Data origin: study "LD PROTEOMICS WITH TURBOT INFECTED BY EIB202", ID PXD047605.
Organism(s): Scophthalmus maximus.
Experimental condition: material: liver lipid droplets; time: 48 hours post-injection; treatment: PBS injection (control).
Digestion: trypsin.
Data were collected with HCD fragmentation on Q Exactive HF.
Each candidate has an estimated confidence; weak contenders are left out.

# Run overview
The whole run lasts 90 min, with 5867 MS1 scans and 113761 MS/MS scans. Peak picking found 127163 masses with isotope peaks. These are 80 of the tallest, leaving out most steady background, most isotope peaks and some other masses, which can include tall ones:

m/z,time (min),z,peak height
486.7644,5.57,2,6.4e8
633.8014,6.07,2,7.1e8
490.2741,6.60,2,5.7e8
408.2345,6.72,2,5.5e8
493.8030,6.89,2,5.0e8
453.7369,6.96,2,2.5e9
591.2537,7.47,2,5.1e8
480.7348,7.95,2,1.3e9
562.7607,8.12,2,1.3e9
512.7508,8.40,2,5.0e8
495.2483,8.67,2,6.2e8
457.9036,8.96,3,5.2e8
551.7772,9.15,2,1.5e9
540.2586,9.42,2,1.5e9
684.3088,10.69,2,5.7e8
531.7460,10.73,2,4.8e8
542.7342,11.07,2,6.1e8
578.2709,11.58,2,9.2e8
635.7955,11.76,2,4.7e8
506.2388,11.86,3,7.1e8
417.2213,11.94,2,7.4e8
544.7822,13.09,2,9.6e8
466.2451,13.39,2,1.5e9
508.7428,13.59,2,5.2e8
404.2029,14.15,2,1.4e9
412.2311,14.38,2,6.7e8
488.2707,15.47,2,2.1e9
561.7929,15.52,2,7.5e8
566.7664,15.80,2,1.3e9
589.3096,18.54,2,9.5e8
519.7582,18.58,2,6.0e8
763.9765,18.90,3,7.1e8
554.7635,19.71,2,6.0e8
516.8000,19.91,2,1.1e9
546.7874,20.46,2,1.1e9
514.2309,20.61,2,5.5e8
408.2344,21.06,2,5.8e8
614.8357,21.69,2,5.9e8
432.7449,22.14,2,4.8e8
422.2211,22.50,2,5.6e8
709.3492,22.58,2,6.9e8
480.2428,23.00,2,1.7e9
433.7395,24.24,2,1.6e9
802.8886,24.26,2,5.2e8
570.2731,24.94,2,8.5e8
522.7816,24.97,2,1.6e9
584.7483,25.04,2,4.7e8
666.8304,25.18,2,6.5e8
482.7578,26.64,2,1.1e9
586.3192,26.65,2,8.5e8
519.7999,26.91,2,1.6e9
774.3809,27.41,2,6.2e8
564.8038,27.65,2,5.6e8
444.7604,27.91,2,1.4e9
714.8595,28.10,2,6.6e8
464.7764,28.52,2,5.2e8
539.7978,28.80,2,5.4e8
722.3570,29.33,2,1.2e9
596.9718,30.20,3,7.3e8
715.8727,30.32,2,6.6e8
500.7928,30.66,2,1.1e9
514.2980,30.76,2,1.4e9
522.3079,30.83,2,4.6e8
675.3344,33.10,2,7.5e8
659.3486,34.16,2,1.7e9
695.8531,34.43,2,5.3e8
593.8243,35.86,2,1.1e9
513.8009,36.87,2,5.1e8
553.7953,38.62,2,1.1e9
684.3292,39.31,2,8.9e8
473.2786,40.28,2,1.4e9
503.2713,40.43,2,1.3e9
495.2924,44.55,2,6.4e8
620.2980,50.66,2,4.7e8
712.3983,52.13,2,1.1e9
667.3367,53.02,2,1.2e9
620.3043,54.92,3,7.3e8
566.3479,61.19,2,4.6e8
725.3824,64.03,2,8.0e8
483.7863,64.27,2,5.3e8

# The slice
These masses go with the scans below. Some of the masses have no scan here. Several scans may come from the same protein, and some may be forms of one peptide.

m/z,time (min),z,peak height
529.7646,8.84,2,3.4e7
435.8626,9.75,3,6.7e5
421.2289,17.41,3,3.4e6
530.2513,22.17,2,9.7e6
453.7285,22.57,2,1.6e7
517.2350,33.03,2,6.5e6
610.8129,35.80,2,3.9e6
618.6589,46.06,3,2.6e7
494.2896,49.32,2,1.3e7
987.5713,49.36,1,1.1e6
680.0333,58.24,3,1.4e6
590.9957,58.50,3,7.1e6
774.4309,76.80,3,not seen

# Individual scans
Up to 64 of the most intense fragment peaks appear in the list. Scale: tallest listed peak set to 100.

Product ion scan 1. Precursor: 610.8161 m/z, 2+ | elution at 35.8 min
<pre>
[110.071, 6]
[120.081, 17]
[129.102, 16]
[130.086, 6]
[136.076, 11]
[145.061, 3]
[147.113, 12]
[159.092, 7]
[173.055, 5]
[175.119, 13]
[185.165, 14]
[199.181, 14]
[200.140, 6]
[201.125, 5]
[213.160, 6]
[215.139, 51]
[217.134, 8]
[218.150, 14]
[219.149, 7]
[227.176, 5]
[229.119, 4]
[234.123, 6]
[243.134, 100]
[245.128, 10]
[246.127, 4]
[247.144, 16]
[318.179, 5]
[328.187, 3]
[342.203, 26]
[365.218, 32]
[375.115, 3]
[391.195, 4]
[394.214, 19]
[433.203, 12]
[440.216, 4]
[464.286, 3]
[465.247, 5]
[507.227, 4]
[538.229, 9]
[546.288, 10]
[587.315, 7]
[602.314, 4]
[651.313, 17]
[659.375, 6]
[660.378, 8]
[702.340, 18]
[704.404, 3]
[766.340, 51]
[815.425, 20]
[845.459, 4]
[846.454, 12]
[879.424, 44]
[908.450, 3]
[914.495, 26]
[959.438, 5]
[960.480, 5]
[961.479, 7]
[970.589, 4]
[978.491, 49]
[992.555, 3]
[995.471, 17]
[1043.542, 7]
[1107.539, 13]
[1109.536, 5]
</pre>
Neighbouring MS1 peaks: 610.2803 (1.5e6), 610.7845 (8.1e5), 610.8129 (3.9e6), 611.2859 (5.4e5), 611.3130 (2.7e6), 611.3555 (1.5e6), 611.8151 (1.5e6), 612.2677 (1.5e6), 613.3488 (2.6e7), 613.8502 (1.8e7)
Putative peptide: IEVIDIM[Oxidation]TDR [99%]
From: Putative heterogeneous nuclear ribonucleoprotein A1 (SMAX5B_014991, A0A2U9C3T7)
Matched peaks:
175.119 y1
391.195 y3
538.229 y4
651.313 y5
766.340 y6
879.424 y7
440.216 y7++
978.491 y8
1107.539 y9
243.134 b2
342.203 b3
587.315 y5-CH4SO
702.340 y6-CH4SO
815.425 y7-CH4SO
914.495 y8-CH4SO
960.480 y8-H2O
1043.542 y9-CH4SO
215.139 a2
185.165 internal-VI-CO
201.125 internal-EV-CO
213.160 internal-VI
229.119 internal-EV
328.187 internal-VID

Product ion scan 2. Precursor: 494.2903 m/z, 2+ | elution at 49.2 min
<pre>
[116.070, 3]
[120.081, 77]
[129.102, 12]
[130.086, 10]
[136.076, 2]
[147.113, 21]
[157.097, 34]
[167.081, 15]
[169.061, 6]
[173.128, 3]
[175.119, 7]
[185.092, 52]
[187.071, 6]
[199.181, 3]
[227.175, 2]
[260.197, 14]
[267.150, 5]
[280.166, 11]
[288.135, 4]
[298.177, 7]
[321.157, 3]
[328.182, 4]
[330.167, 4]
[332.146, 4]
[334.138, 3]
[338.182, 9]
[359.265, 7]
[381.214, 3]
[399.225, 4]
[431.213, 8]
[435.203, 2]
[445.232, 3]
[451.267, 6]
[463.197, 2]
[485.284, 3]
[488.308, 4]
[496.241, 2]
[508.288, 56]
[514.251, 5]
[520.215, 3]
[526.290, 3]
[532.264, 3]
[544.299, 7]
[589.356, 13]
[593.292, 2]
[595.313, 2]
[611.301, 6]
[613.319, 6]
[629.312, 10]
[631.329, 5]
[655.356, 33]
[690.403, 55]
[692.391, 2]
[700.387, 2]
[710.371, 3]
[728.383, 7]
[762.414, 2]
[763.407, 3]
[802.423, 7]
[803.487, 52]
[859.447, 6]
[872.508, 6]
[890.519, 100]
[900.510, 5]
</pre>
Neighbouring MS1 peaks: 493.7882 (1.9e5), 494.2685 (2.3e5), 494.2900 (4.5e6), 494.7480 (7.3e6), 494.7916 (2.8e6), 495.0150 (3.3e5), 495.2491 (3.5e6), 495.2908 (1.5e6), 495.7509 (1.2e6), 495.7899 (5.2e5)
Putative peptide: PSITTEVLK [99%]
From: Prohibitin (F2P81_015351, A0A6A4SPQ5)
Matched peaks:
147.113 y1
260.197 y2
359.265 y3
488.308 y4
589.356 y5
690.403 y6
803.487 y7
890.519 y8
185.092 b2
298.177 b3
399.225 b4
629.312 b6
728.383 b7
129.102 y1-H2O
130.086 y1-NH3
872.508 y8-H2O
167.081 b2-H2O
280.166 b3-H2O
381.214 b4-H2O
611.301 b6-H2O
710.371 b7-H2O
157.097 a2
700.387 a7
485.284 prec-H2O++
330.167 internal-TEV
332.146 internal-TTE
431.213 internal-TTEV
445.232 internal-ITTE

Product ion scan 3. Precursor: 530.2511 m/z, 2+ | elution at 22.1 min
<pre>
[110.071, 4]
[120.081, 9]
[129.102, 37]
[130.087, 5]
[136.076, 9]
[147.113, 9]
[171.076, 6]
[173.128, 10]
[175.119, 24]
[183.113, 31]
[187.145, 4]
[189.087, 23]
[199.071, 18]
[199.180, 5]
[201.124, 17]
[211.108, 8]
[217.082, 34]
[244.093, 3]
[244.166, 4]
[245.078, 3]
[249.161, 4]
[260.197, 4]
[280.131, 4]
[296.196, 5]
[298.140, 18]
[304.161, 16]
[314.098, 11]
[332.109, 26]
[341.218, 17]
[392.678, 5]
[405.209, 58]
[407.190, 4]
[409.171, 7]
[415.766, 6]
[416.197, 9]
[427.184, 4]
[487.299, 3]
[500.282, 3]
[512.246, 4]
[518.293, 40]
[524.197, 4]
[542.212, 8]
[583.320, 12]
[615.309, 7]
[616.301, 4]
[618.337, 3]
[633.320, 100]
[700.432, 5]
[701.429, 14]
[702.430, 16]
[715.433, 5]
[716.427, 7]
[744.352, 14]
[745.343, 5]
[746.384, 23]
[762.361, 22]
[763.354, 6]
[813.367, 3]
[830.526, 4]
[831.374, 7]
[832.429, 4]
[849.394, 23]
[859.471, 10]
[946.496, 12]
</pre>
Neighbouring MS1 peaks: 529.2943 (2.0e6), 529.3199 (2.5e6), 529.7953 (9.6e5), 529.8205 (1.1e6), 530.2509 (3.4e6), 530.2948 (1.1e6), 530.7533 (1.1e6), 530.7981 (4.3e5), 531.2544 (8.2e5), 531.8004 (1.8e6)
Putative peptide: [Gln->pyro-Glu]-QVSEDLTER [99%]
From: Prohibitin (F2P81_015351, A0A6A4SPQ5)
Matched peaks:
175.119 y1
304.161 y2
405.209 y3
518.293 y4
633.320 y5
762.361 y6
849.394 y7
211.108 b2
298.140 b3
427.184 b4
542.212 b5
500.282 y4-H2O
615.309 y5-H2O
744.352 y6-H2O
745.343 y6-NH3
416.197 y7-H2O++
280.131 b3-H2O
409.171 b4-H2O
524.197 b5-H2O
183.113 a2
189.087 internal-SE-CO
199.071 internal-SE-H2O
217.082 internal-SE
245.078 internal-ED
314.098 internal-SED-H2O
332.109 internal-SED

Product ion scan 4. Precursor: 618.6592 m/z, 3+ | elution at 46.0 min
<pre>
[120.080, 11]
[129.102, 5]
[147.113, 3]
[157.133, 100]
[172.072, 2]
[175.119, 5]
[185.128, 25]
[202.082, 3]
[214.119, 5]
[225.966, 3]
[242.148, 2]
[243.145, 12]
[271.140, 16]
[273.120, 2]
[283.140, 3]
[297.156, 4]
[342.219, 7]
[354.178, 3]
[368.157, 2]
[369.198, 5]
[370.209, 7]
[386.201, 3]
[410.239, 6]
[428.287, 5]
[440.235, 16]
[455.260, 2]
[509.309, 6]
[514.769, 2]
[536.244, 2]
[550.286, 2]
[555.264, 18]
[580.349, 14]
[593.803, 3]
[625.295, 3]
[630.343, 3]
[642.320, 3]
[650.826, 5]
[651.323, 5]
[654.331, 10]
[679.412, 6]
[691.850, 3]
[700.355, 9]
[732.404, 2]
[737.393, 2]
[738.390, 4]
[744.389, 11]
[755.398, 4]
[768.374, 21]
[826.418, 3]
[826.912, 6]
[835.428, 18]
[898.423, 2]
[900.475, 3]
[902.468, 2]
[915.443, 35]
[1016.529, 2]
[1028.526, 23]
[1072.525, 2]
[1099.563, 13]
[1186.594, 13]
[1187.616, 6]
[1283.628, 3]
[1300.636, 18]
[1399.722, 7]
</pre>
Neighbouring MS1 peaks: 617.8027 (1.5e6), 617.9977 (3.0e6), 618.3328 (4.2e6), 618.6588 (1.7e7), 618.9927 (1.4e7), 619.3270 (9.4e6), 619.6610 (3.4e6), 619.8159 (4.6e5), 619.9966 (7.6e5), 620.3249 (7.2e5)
Putative peptide: AIGGGVVNSALFNVDAGHR [99%]
From: Prohibitin (F2P81_015351, A0A6A4SPQ5)
Matched peaks:
175.119 y1
369.198 y3
440.235 y4
555.264 y5
654.331 y6
768.374 y7
915.443 y8
1028.526 y9
514.769 y9++
1099.563 y10
550.286 y10++
1186.594 y11
593.803 y11++
1300.636 y12
650.826 y12++
700.355 y13++
835.428 y17++
185.128 b2
242.148 b3
455.260 b6
755.398 b9
898.423 y8-NH3
691.850 y13-NH3++
826.418 y17-H2O++
826.912 y17-NH3++
737.393 b9-H2O
157.133 a2
172.072 internal-GGG
202.082 internal-NS
214.119 internal-VN
271.140 internal-GGGV
273.120 internal-NSA
370.209 internal-GVVN
386.201 internal-NSAL
120.080 imm. F
651.323 y12++ iso1

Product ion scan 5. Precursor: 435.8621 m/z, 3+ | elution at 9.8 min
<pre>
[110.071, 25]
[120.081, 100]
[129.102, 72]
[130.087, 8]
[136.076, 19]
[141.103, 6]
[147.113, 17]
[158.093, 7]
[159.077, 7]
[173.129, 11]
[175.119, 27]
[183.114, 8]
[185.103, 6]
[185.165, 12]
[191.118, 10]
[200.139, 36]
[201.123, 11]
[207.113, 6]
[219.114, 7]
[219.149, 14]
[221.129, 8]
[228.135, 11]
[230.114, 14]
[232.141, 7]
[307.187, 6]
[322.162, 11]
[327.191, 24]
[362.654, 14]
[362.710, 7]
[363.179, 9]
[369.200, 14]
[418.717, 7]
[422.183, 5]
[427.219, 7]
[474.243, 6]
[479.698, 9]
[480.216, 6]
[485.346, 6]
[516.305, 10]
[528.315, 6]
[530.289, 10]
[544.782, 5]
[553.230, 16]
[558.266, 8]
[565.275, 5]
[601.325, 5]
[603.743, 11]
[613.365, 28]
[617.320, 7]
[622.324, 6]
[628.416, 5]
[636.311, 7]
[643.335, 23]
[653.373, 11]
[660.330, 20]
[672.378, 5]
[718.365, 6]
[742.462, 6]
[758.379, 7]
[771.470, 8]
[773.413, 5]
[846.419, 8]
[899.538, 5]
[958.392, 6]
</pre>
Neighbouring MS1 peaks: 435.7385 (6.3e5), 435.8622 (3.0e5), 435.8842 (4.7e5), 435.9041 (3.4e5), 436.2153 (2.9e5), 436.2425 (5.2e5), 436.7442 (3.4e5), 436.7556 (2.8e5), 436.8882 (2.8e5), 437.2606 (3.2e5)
Putative peptide: VTFDDHDSVDR [99%]
From: Putative heterogeneous nuclear ribonucleoprotein A1 (SMAX5B_014991, A0A2U9C3T7)
Matched peaks:
175.119 y1
422.183 y7++
958.392 y8
479.698 y8++
553.230 y9++
201.123 b2
158.093 y1-NH3
230.114 y4-NH3++
183.114 b2-H2O
173.129 a2
110.071 imm. H
120.081 imm. F

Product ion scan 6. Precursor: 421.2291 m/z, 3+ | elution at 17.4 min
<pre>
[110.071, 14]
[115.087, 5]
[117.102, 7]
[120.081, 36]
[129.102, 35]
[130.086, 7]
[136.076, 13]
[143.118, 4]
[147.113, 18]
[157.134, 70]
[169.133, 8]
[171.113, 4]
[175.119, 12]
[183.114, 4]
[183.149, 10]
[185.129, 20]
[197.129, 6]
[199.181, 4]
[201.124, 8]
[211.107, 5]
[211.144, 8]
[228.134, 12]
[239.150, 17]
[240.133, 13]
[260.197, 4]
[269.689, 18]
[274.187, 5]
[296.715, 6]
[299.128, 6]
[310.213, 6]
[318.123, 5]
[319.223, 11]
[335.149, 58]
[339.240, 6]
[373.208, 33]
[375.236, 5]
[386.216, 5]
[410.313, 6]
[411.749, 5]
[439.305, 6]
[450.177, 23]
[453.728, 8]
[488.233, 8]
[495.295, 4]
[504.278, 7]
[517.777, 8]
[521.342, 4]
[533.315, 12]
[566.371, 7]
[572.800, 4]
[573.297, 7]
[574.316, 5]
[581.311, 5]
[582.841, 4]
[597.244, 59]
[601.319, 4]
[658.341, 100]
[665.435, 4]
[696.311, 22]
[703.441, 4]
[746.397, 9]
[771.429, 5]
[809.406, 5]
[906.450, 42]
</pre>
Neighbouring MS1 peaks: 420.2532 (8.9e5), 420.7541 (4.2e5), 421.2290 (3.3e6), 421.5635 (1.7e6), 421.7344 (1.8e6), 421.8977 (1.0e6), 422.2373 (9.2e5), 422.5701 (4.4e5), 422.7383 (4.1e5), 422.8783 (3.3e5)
Putative peptide: VQKPIVFDC[Carbamidomethyl]R [99%]
From: Prohibitin (F2P81_015351, A0A6A4SPQ5)
Matched peaks:
175.119 y1
335.149 y2
450.177 y3
597.244 y4
299.128 y4++
696.311 y5
906.450 y7
453.728 y7++
517.777 y8++
228.134 b2
566.371 b5
665.435 b6
318.123 y2-NH3
572.800 y9-H2O++
573.297 y9-NH3++
211.107 b2-NH3
310.213 internal-PIV
339.240 internal-KPI
120.081 imm. F

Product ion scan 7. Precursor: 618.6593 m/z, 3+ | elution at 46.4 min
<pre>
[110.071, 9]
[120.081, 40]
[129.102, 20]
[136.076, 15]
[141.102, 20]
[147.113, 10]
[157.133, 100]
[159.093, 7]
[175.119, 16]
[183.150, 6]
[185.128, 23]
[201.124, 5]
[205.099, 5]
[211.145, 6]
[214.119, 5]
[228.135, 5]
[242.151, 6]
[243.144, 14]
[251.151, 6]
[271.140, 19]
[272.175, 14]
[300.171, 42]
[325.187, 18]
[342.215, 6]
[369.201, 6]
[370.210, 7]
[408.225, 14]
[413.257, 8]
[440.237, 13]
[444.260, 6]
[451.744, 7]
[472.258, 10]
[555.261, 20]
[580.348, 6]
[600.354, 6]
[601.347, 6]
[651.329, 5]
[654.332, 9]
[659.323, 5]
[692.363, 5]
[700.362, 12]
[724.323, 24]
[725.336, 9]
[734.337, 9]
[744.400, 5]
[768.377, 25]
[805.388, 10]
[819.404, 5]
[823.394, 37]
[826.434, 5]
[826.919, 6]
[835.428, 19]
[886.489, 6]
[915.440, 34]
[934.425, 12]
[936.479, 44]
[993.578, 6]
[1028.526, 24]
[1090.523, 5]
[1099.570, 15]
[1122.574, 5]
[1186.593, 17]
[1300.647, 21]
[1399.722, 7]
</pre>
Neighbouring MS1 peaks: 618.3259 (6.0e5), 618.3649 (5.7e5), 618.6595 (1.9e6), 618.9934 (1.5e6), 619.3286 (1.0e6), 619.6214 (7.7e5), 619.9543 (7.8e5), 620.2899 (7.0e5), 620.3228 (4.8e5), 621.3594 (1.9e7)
The same precursor as scan 4 and at about the same time. Recurring here: that scan's y7, y8, y9, y10, y11, y12, y13++ and y17++.
Putative peptide: AIGGGVVNSALFNVDAGHR [99%]
From: Prohibitin (F2P81_015351, A0A6A4SPQ5)
Matched peaks:
175.119 y1
369.201 y3
440.237 y4
555.261 y5
654.332 y6
768.377 y7
915.440 y8
1028.526 y9
1099.570 y10
1186.593 y11
1300.647 y12
1399.722 y13
700.362 y13++
835.428 y17++
185.128 b2
242.151 b3
826.434 b10
826.919 y17-NH3++
157.133 a2
214.119 internal-VN
228.135 internal-IGG
271.140 internal-GGGV
370.210 internal-GVVN
110.071 imm. H
120.081 imm. F

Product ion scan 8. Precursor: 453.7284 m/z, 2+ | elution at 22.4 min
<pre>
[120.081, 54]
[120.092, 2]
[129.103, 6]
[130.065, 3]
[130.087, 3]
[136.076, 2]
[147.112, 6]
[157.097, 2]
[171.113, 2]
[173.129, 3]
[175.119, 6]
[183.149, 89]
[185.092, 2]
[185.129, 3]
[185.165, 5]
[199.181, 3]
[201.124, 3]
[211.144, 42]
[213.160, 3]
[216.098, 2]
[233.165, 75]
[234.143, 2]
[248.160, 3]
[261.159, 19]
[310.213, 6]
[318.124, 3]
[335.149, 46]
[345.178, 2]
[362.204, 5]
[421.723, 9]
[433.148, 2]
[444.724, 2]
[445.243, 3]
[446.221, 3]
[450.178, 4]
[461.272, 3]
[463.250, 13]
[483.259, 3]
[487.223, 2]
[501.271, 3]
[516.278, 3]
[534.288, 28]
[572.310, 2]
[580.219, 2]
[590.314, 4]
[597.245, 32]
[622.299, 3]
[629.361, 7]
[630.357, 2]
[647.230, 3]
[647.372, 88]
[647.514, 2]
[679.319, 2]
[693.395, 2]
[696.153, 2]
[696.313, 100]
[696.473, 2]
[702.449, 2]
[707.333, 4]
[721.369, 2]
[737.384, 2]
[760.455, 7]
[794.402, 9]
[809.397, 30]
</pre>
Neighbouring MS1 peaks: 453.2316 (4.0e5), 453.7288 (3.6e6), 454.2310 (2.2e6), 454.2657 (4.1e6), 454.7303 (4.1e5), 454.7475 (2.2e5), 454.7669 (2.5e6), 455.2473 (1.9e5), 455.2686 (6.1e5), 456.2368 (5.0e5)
Against scan 6, the neutral mass is about 355.22 Da lighter. Recurring here: scan 6's y1, y2, y3, y4 and y5. Shifted by that mass: that scan's b5 to 211.144 (b2 here), b6 to 310.213 (b3 here).
Putative peptide: PIVFDC[Carbamidomethyl]R [99%]
From: Prohibitin (F2P81_015351, A0A6A4SPQ5)
Matched peaks:
175.119 y1
335.149 y2
450.178 y3
597.245 y4
696.313 y5
809.397 y6
211.144 b2
310.213 b3
572.310 b5
318.124 y2-NH3
433.148 y3-NH3
580.219 y4-NH3
183.149 a2
444.724 prec-H2O++
185.165 internal-IV-CO
213.160 internal-IV
120.081 imm. F

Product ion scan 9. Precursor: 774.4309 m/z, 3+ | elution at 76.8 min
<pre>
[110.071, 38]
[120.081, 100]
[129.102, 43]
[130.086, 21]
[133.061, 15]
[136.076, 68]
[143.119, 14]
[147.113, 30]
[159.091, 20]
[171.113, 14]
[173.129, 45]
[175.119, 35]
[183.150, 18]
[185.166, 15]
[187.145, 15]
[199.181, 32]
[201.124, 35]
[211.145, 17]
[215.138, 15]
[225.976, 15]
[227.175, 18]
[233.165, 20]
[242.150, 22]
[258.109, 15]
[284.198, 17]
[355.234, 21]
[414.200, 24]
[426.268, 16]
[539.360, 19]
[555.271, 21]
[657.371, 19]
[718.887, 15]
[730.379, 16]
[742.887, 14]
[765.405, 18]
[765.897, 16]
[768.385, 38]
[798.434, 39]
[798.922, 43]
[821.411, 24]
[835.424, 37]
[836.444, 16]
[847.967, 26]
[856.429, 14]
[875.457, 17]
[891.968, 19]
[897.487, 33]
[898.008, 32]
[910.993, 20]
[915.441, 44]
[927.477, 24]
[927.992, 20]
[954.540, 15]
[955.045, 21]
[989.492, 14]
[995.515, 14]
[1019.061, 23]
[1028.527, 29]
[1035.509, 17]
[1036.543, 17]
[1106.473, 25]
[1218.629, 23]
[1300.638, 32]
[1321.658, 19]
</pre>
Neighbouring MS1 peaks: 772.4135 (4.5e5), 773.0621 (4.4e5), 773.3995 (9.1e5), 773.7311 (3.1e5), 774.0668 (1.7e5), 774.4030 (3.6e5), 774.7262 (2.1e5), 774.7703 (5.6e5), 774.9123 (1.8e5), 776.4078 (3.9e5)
Against scan 7, this peptide measures about 467.31 Da heavier. Recurring here: that scan's y1, y8, y9, y12 and y17++.
Putative peptide: LGLALAIGGGVVNSALFNVDAGHR [99%]
From: Prohibitin (F2P81_015351, A0A6A4SPQ5)
Matched peaks:
175.119 y1
915.441 y8
1028.527 y9
1300.638 y12
835.424 y17++
891.968 y18++
927.477 y19++
171.113 b2
284.198 b3
355.234 b4
539.360 b6
143.119 a2
242.150 internal-GLA
110.071 imm. H
120.081 imm. F

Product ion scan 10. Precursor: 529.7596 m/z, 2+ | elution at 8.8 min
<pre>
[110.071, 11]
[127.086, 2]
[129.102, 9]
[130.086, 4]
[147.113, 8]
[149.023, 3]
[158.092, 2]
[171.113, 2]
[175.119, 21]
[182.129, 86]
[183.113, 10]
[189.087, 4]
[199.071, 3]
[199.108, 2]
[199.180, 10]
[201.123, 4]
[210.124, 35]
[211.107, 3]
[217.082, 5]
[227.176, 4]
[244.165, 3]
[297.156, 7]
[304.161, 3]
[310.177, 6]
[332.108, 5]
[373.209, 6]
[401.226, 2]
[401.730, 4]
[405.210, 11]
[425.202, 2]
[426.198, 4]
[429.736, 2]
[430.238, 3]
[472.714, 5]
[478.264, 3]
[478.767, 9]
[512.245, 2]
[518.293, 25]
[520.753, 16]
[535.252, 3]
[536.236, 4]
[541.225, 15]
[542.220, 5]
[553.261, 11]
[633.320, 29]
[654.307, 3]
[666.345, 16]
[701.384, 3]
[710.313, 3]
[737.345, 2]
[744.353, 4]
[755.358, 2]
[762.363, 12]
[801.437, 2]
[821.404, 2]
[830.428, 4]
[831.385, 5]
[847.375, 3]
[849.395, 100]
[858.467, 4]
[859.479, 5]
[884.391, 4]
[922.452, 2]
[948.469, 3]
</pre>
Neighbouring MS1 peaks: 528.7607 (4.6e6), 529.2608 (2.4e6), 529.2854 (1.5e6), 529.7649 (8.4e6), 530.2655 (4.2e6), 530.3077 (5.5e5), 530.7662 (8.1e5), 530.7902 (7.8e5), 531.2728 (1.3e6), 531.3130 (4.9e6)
Putative peptide: no confident match

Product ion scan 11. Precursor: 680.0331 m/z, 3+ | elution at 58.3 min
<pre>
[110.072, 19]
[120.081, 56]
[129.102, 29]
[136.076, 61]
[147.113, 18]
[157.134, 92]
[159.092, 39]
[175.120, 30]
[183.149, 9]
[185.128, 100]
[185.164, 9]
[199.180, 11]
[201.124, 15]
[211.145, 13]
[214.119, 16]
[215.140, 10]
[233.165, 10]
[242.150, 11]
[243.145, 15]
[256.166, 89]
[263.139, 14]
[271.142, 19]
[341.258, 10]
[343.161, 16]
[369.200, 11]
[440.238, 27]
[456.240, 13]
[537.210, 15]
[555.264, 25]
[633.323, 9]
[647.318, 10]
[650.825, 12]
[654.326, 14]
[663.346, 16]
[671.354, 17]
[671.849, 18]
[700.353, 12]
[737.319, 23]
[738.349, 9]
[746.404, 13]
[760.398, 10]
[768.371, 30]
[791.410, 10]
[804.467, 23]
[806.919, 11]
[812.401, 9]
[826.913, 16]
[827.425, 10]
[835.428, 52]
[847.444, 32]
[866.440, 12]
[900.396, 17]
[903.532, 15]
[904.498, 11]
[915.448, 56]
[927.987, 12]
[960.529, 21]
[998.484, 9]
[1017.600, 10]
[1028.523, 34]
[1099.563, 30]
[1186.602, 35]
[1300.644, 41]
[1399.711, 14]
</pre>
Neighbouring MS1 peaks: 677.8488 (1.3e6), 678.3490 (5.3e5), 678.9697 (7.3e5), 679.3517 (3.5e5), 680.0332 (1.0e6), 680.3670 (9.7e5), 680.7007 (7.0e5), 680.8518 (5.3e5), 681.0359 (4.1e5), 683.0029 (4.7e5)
Relative to scan 7, this peptide measures about 184.12 Da heavier. Shared peaks include scan 7's y8, y9, y10, y11, y12, y13, y13++ and y17++.
Putative peptide: ALAIGGGVVNSALFNVDAGHR [99%]
From: Prohibitin (F2P81_015351, A0A6A4SPQ5)
Matched peaks:
175.120 y1
369.200 y3
440.238 y4
555.264 y5
654.326 y6
768.371 y7
915.448 y8
1028.523 y9
1099.563 y10
1186.602 y11
1300.644 y12
650.825 y12++
1399.711 y13
700.353 y13++
806.919 y16++
835.428 y17++
185.128 b2
256.166 b3
826.913 y17-NH3++
157.134 a2
214.119 internal-VN
242.150 internal-AIG
271.142 internal-GGGV
343.161 internal-VDAG
110.072 imm. H
120.081 imm. F

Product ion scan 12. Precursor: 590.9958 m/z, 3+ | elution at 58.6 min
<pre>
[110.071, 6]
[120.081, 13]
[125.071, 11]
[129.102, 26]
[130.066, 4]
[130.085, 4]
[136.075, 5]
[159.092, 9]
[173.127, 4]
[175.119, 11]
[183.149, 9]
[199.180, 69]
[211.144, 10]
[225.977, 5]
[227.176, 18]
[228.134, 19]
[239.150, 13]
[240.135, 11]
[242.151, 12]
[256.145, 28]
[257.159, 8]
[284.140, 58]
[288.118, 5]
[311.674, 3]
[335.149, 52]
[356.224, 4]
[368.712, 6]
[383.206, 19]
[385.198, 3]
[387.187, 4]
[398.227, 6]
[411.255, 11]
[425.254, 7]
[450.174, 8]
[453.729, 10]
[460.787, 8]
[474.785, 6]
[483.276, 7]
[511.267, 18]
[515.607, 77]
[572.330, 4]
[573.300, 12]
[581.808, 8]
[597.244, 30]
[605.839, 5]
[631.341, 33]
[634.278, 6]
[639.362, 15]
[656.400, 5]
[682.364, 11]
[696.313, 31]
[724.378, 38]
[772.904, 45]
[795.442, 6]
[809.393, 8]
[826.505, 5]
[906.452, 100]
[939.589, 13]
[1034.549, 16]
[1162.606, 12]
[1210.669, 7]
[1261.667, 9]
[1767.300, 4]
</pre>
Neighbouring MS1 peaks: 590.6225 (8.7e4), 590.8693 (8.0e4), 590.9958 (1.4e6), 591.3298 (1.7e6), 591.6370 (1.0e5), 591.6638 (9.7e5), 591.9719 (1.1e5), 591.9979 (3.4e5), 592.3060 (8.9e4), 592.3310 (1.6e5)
Relative to scan 6, this peptide measures about 509.30 Da heavier. The peaks in common include scan 6's y1, y2, y3, y4, y5, y7 and y7++.
Putative peptide: LIPWVQKPIVFDC[Carbamidomethyl]R [99%]
From: Prohibitin (F2P81_015351, A0A6A4SPQ5)
Matched peaks:
175.119 y1
335.149 y2
450.174 y3
597.244 y4
696.313 y5
809.393 y6
906.452 y7
453.729 y7++
1034.549 y8
1162.606 y9
581.808 y9++
1261.667 y10
631.341 y10++
724.378 y11++
772.904 y12++
515.607 y12+++
227.176 b2
199.180 a2
183.149 internal-IP-CO
211.144 internal-IP
228.134 internal-VQ
256.145 internal-PW-CO
257.159 internal-QK
284.140 internal-PW
383.206 internal-PWV
511.267 internal-PWVQ
639.362 internal-PWVQK
120.081 imm. F
159.092 imm. W

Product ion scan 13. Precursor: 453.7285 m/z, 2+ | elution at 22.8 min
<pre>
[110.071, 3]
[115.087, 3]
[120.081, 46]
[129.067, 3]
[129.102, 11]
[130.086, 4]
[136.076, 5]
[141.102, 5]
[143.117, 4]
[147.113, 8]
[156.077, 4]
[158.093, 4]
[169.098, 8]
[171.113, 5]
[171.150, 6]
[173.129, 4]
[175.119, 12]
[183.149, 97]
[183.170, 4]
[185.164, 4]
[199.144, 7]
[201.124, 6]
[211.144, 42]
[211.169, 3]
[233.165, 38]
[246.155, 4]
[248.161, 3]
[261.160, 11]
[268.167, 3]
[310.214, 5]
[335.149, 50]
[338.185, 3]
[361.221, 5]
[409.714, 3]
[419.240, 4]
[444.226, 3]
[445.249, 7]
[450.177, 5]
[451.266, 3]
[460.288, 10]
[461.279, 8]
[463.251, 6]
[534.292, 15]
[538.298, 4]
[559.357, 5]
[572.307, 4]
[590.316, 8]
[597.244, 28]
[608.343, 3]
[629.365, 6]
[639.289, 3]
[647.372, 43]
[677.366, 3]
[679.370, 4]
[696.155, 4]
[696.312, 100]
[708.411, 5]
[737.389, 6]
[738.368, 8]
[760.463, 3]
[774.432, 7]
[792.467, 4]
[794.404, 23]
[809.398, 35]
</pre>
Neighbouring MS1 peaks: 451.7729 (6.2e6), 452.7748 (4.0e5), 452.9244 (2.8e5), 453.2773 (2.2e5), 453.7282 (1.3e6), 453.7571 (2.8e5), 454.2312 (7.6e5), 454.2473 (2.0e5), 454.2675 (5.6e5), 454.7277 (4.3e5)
Same precursor as scan 8 and at about the same time. Recurring here: scan 8's b3, b5, y1, y2, y3, y4, y5 and y6.
Putative peptide: PIVFDC[Carbamidomethyl]R [99%]
From: Prohibitin (F2P81_015351, A0A6A4SPQ5)
Matched peaks:
175.119 y1
335.149 y2
450.177 y3
597.244 y4
696.312 y5
809.398 y6
211.144 b2
310.214 b3
572.307 b5
158.093 y1-NH3
183.149 a2
120.081 imm. F

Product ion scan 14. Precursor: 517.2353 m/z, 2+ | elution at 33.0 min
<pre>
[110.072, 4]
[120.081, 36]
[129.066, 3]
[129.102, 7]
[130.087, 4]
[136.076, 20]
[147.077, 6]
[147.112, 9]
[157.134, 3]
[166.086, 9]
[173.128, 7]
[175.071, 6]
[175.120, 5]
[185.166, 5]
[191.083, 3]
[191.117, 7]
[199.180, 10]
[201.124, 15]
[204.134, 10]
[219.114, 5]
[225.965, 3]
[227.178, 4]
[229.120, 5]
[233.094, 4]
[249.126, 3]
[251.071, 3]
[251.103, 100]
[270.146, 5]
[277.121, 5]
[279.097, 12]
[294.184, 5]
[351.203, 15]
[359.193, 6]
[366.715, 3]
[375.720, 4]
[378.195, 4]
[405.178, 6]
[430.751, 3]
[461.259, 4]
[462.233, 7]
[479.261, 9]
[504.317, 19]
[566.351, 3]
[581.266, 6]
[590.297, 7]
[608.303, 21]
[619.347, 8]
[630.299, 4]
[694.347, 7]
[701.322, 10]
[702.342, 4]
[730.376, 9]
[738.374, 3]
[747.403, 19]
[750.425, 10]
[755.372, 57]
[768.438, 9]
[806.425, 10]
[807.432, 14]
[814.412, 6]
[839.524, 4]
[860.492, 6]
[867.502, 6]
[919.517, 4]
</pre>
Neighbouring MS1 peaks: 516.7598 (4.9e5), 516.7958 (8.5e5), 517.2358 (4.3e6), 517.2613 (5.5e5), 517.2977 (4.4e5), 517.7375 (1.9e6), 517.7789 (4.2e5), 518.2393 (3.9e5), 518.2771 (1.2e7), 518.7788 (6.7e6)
Putative peptide: DYFEQFGK [99%]
From: Putative heterogeneous nuclear ribonucleoprotein A1 (SMAX5B_014991, A0A2U9C3T7)
Matched peaks:
147.112 y1
204.134 y2
351.203 y3
479.261 y4
608.303 y5
755.372 y6
279.097 b2
129.102 y1-H2O
130.087 y1-NH3
462.233 y4-NH3
590.297 y5-H2O
251.103 a2
249.126 internal-FE-CO
277.121 internal-FE
405.178 internal-FEQ
120.081 imm. F
136.076 imm. Y
Apparently also in the isolation window: SSIQDPLFK/2 at m/z 517.78, with b2 175.071, y4 504.317, y5 619.347, y6 747.403, y7 860.492

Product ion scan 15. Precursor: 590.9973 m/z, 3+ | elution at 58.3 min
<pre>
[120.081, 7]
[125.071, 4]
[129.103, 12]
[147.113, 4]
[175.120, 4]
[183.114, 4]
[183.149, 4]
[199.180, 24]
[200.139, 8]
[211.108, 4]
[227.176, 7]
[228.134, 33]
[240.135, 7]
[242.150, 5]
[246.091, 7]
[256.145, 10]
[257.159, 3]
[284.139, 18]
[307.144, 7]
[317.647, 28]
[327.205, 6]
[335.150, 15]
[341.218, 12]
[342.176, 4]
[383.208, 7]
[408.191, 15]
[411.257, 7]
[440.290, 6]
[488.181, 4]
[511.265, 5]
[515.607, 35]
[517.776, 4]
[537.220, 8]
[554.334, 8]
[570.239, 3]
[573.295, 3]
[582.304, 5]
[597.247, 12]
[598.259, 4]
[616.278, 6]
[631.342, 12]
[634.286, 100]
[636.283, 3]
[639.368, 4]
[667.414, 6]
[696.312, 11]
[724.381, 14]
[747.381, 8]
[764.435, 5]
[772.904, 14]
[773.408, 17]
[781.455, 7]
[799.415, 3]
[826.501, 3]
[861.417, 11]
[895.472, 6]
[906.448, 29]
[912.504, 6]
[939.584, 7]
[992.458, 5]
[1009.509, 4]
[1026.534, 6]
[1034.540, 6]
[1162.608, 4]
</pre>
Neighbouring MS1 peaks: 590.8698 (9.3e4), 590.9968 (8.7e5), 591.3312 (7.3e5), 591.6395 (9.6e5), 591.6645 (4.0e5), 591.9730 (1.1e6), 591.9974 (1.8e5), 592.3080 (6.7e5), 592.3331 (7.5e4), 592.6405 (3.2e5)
Same precursor as scan 12 and at about the same time. Recurring here: scan 12's y5, y7, y8, y9, y10++, y11++, y12++ and y12+++.
Putative peptide: LIPWVQKPIVFDC[Carbamidomethyl]R [99%]
From: Prohibitin (F2P81_015351, A0A6A4SPQ5)
Matched peaks:
175.120 y1
335.150 y2
597.247 y4
696.312 y5
906.448 y7
1034.540 y8
517.776 y8++
1162.608 y9
631.342 y10++
724.381 y11++
772.904 y12++
515.607 y12+++
227.176 b2
573.295 y9-NH3++
199.180 a2
383.208 internal-PWV
511.265 internal-PWVQ
120.081 imm. F
773.408 y12++ iso1

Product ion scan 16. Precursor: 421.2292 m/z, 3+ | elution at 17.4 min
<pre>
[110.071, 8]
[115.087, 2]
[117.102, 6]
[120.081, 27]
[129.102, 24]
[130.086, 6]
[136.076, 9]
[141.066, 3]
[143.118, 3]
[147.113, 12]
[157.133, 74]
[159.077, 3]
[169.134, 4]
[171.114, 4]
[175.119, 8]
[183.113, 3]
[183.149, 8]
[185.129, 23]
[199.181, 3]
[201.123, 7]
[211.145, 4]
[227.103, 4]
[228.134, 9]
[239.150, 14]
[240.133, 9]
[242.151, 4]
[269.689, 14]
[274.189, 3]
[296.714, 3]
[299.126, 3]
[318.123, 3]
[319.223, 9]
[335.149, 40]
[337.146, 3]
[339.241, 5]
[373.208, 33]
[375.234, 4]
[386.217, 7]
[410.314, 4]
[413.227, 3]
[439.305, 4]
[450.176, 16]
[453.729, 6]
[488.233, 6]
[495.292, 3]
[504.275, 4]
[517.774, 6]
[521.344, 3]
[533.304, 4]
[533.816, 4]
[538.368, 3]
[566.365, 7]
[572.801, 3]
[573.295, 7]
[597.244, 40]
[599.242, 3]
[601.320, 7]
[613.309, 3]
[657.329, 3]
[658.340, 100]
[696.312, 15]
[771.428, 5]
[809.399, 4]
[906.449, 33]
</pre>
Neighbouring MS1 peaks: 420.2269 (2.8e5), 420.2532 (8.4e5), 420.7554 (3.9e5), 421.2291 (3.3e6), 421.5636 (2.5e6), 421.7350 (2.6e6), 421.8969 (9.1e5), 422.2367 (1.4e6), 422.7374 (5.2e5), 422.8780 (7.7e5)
The same precursor as scan 6 and at about the same time. Shared peaks include scan 6's y2, y3, y4, y4++, y5, y7, y7++ and y8++.
Putative peptide: VQKPIVFDC[Carbamidomethyl]R [99%]
From: Prohibitin (F2P81_015351, A0A6A4SPQ5)
Matched peaks:
175.119 y1
335.149 y2
450.176 y3
597.244 y4
299.126 y4++
696.312 y5
809.399 y6
906.449 y7
453.729 y7++
517.774 y8++
228.134 b2
566.365 b5
318.123 y2-NH3
572.801 y9-H2O++
573.295 y9-NH3++
538.368 a5
339.241 internal-KPI
120.081 imm. F

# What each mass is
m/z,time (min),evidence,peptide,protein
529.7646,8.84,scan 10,unlabelled,-
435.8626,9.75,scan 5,VTFDDHDSVDR,Putative heterogeneous nuclear ribonucleoprotein A1 (A0A2U9C3T7)
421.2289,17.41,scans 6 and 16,VQKPIVFDC[Carbamidomethyl]R,Prohibitin (A0A6A4SPQ5)
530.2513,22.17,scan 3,[Gln->pyro-Glu]-QVSEDLTER,Prohibitin (A0A6A4SPQ5)
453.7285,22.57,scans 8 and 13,PIVFDC[Carbamidomethyl]R,Prohibitin (A0A6A4SPQ5)
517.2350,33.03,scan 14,DYFEQFGK,Putative heterogeneous nuclear ribonucleoprotein A1 (A0A2U9C3T7)
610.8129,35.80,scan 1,IEVIDIM[Oxidation]TDR,Putative heterogeneous nuclear ribonucleoprotein A1 (A0A2U9C3T7)
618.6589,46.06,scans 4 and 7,AIGGGVVNSALFNVDAGHR,Prohibitin (A0A6A4SPQ5)
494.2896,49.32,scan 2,PSITTEVLK,Prohibitin (A0A6A4SPQ5)
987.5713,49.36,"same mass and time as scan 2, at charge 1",PSITTEVLK,Prohibitin (A0A6A4SPQ5)
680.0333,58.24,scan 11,ALAIGGGVVNSALFNVDAGHR,Prohibitin (A0A6A4SPQ5)
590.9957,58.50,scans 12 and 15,LIPWVQKPIVFDC[Carbamidomethyl]R,Prohibitin (A0A6A4SPQ5)
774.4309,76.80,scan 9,LGLALAIGGGVVNSALFNVDAGHR,Prohibitin (A0A6A4SPQ5)

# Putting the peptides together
- Scans 1, 5 and 14: 3 peptides of Putative heterogeneous nuclear ribonucleoprotein A1 (SMAX5B_014991, A0A2U9C3T7). These scans cover residues 122-139 and 150-160 of its 345 residues.
- Scans 2, 3, 4, 6, 7, 8, 9, 11, 12, 13, 15 and 16: 8 peptides of Prohibitin (F2P81_015351, A0A6A4SPQ5). These scans cover residues 78-101, 123-136, 186-194 and 215-223 of its 338 residues.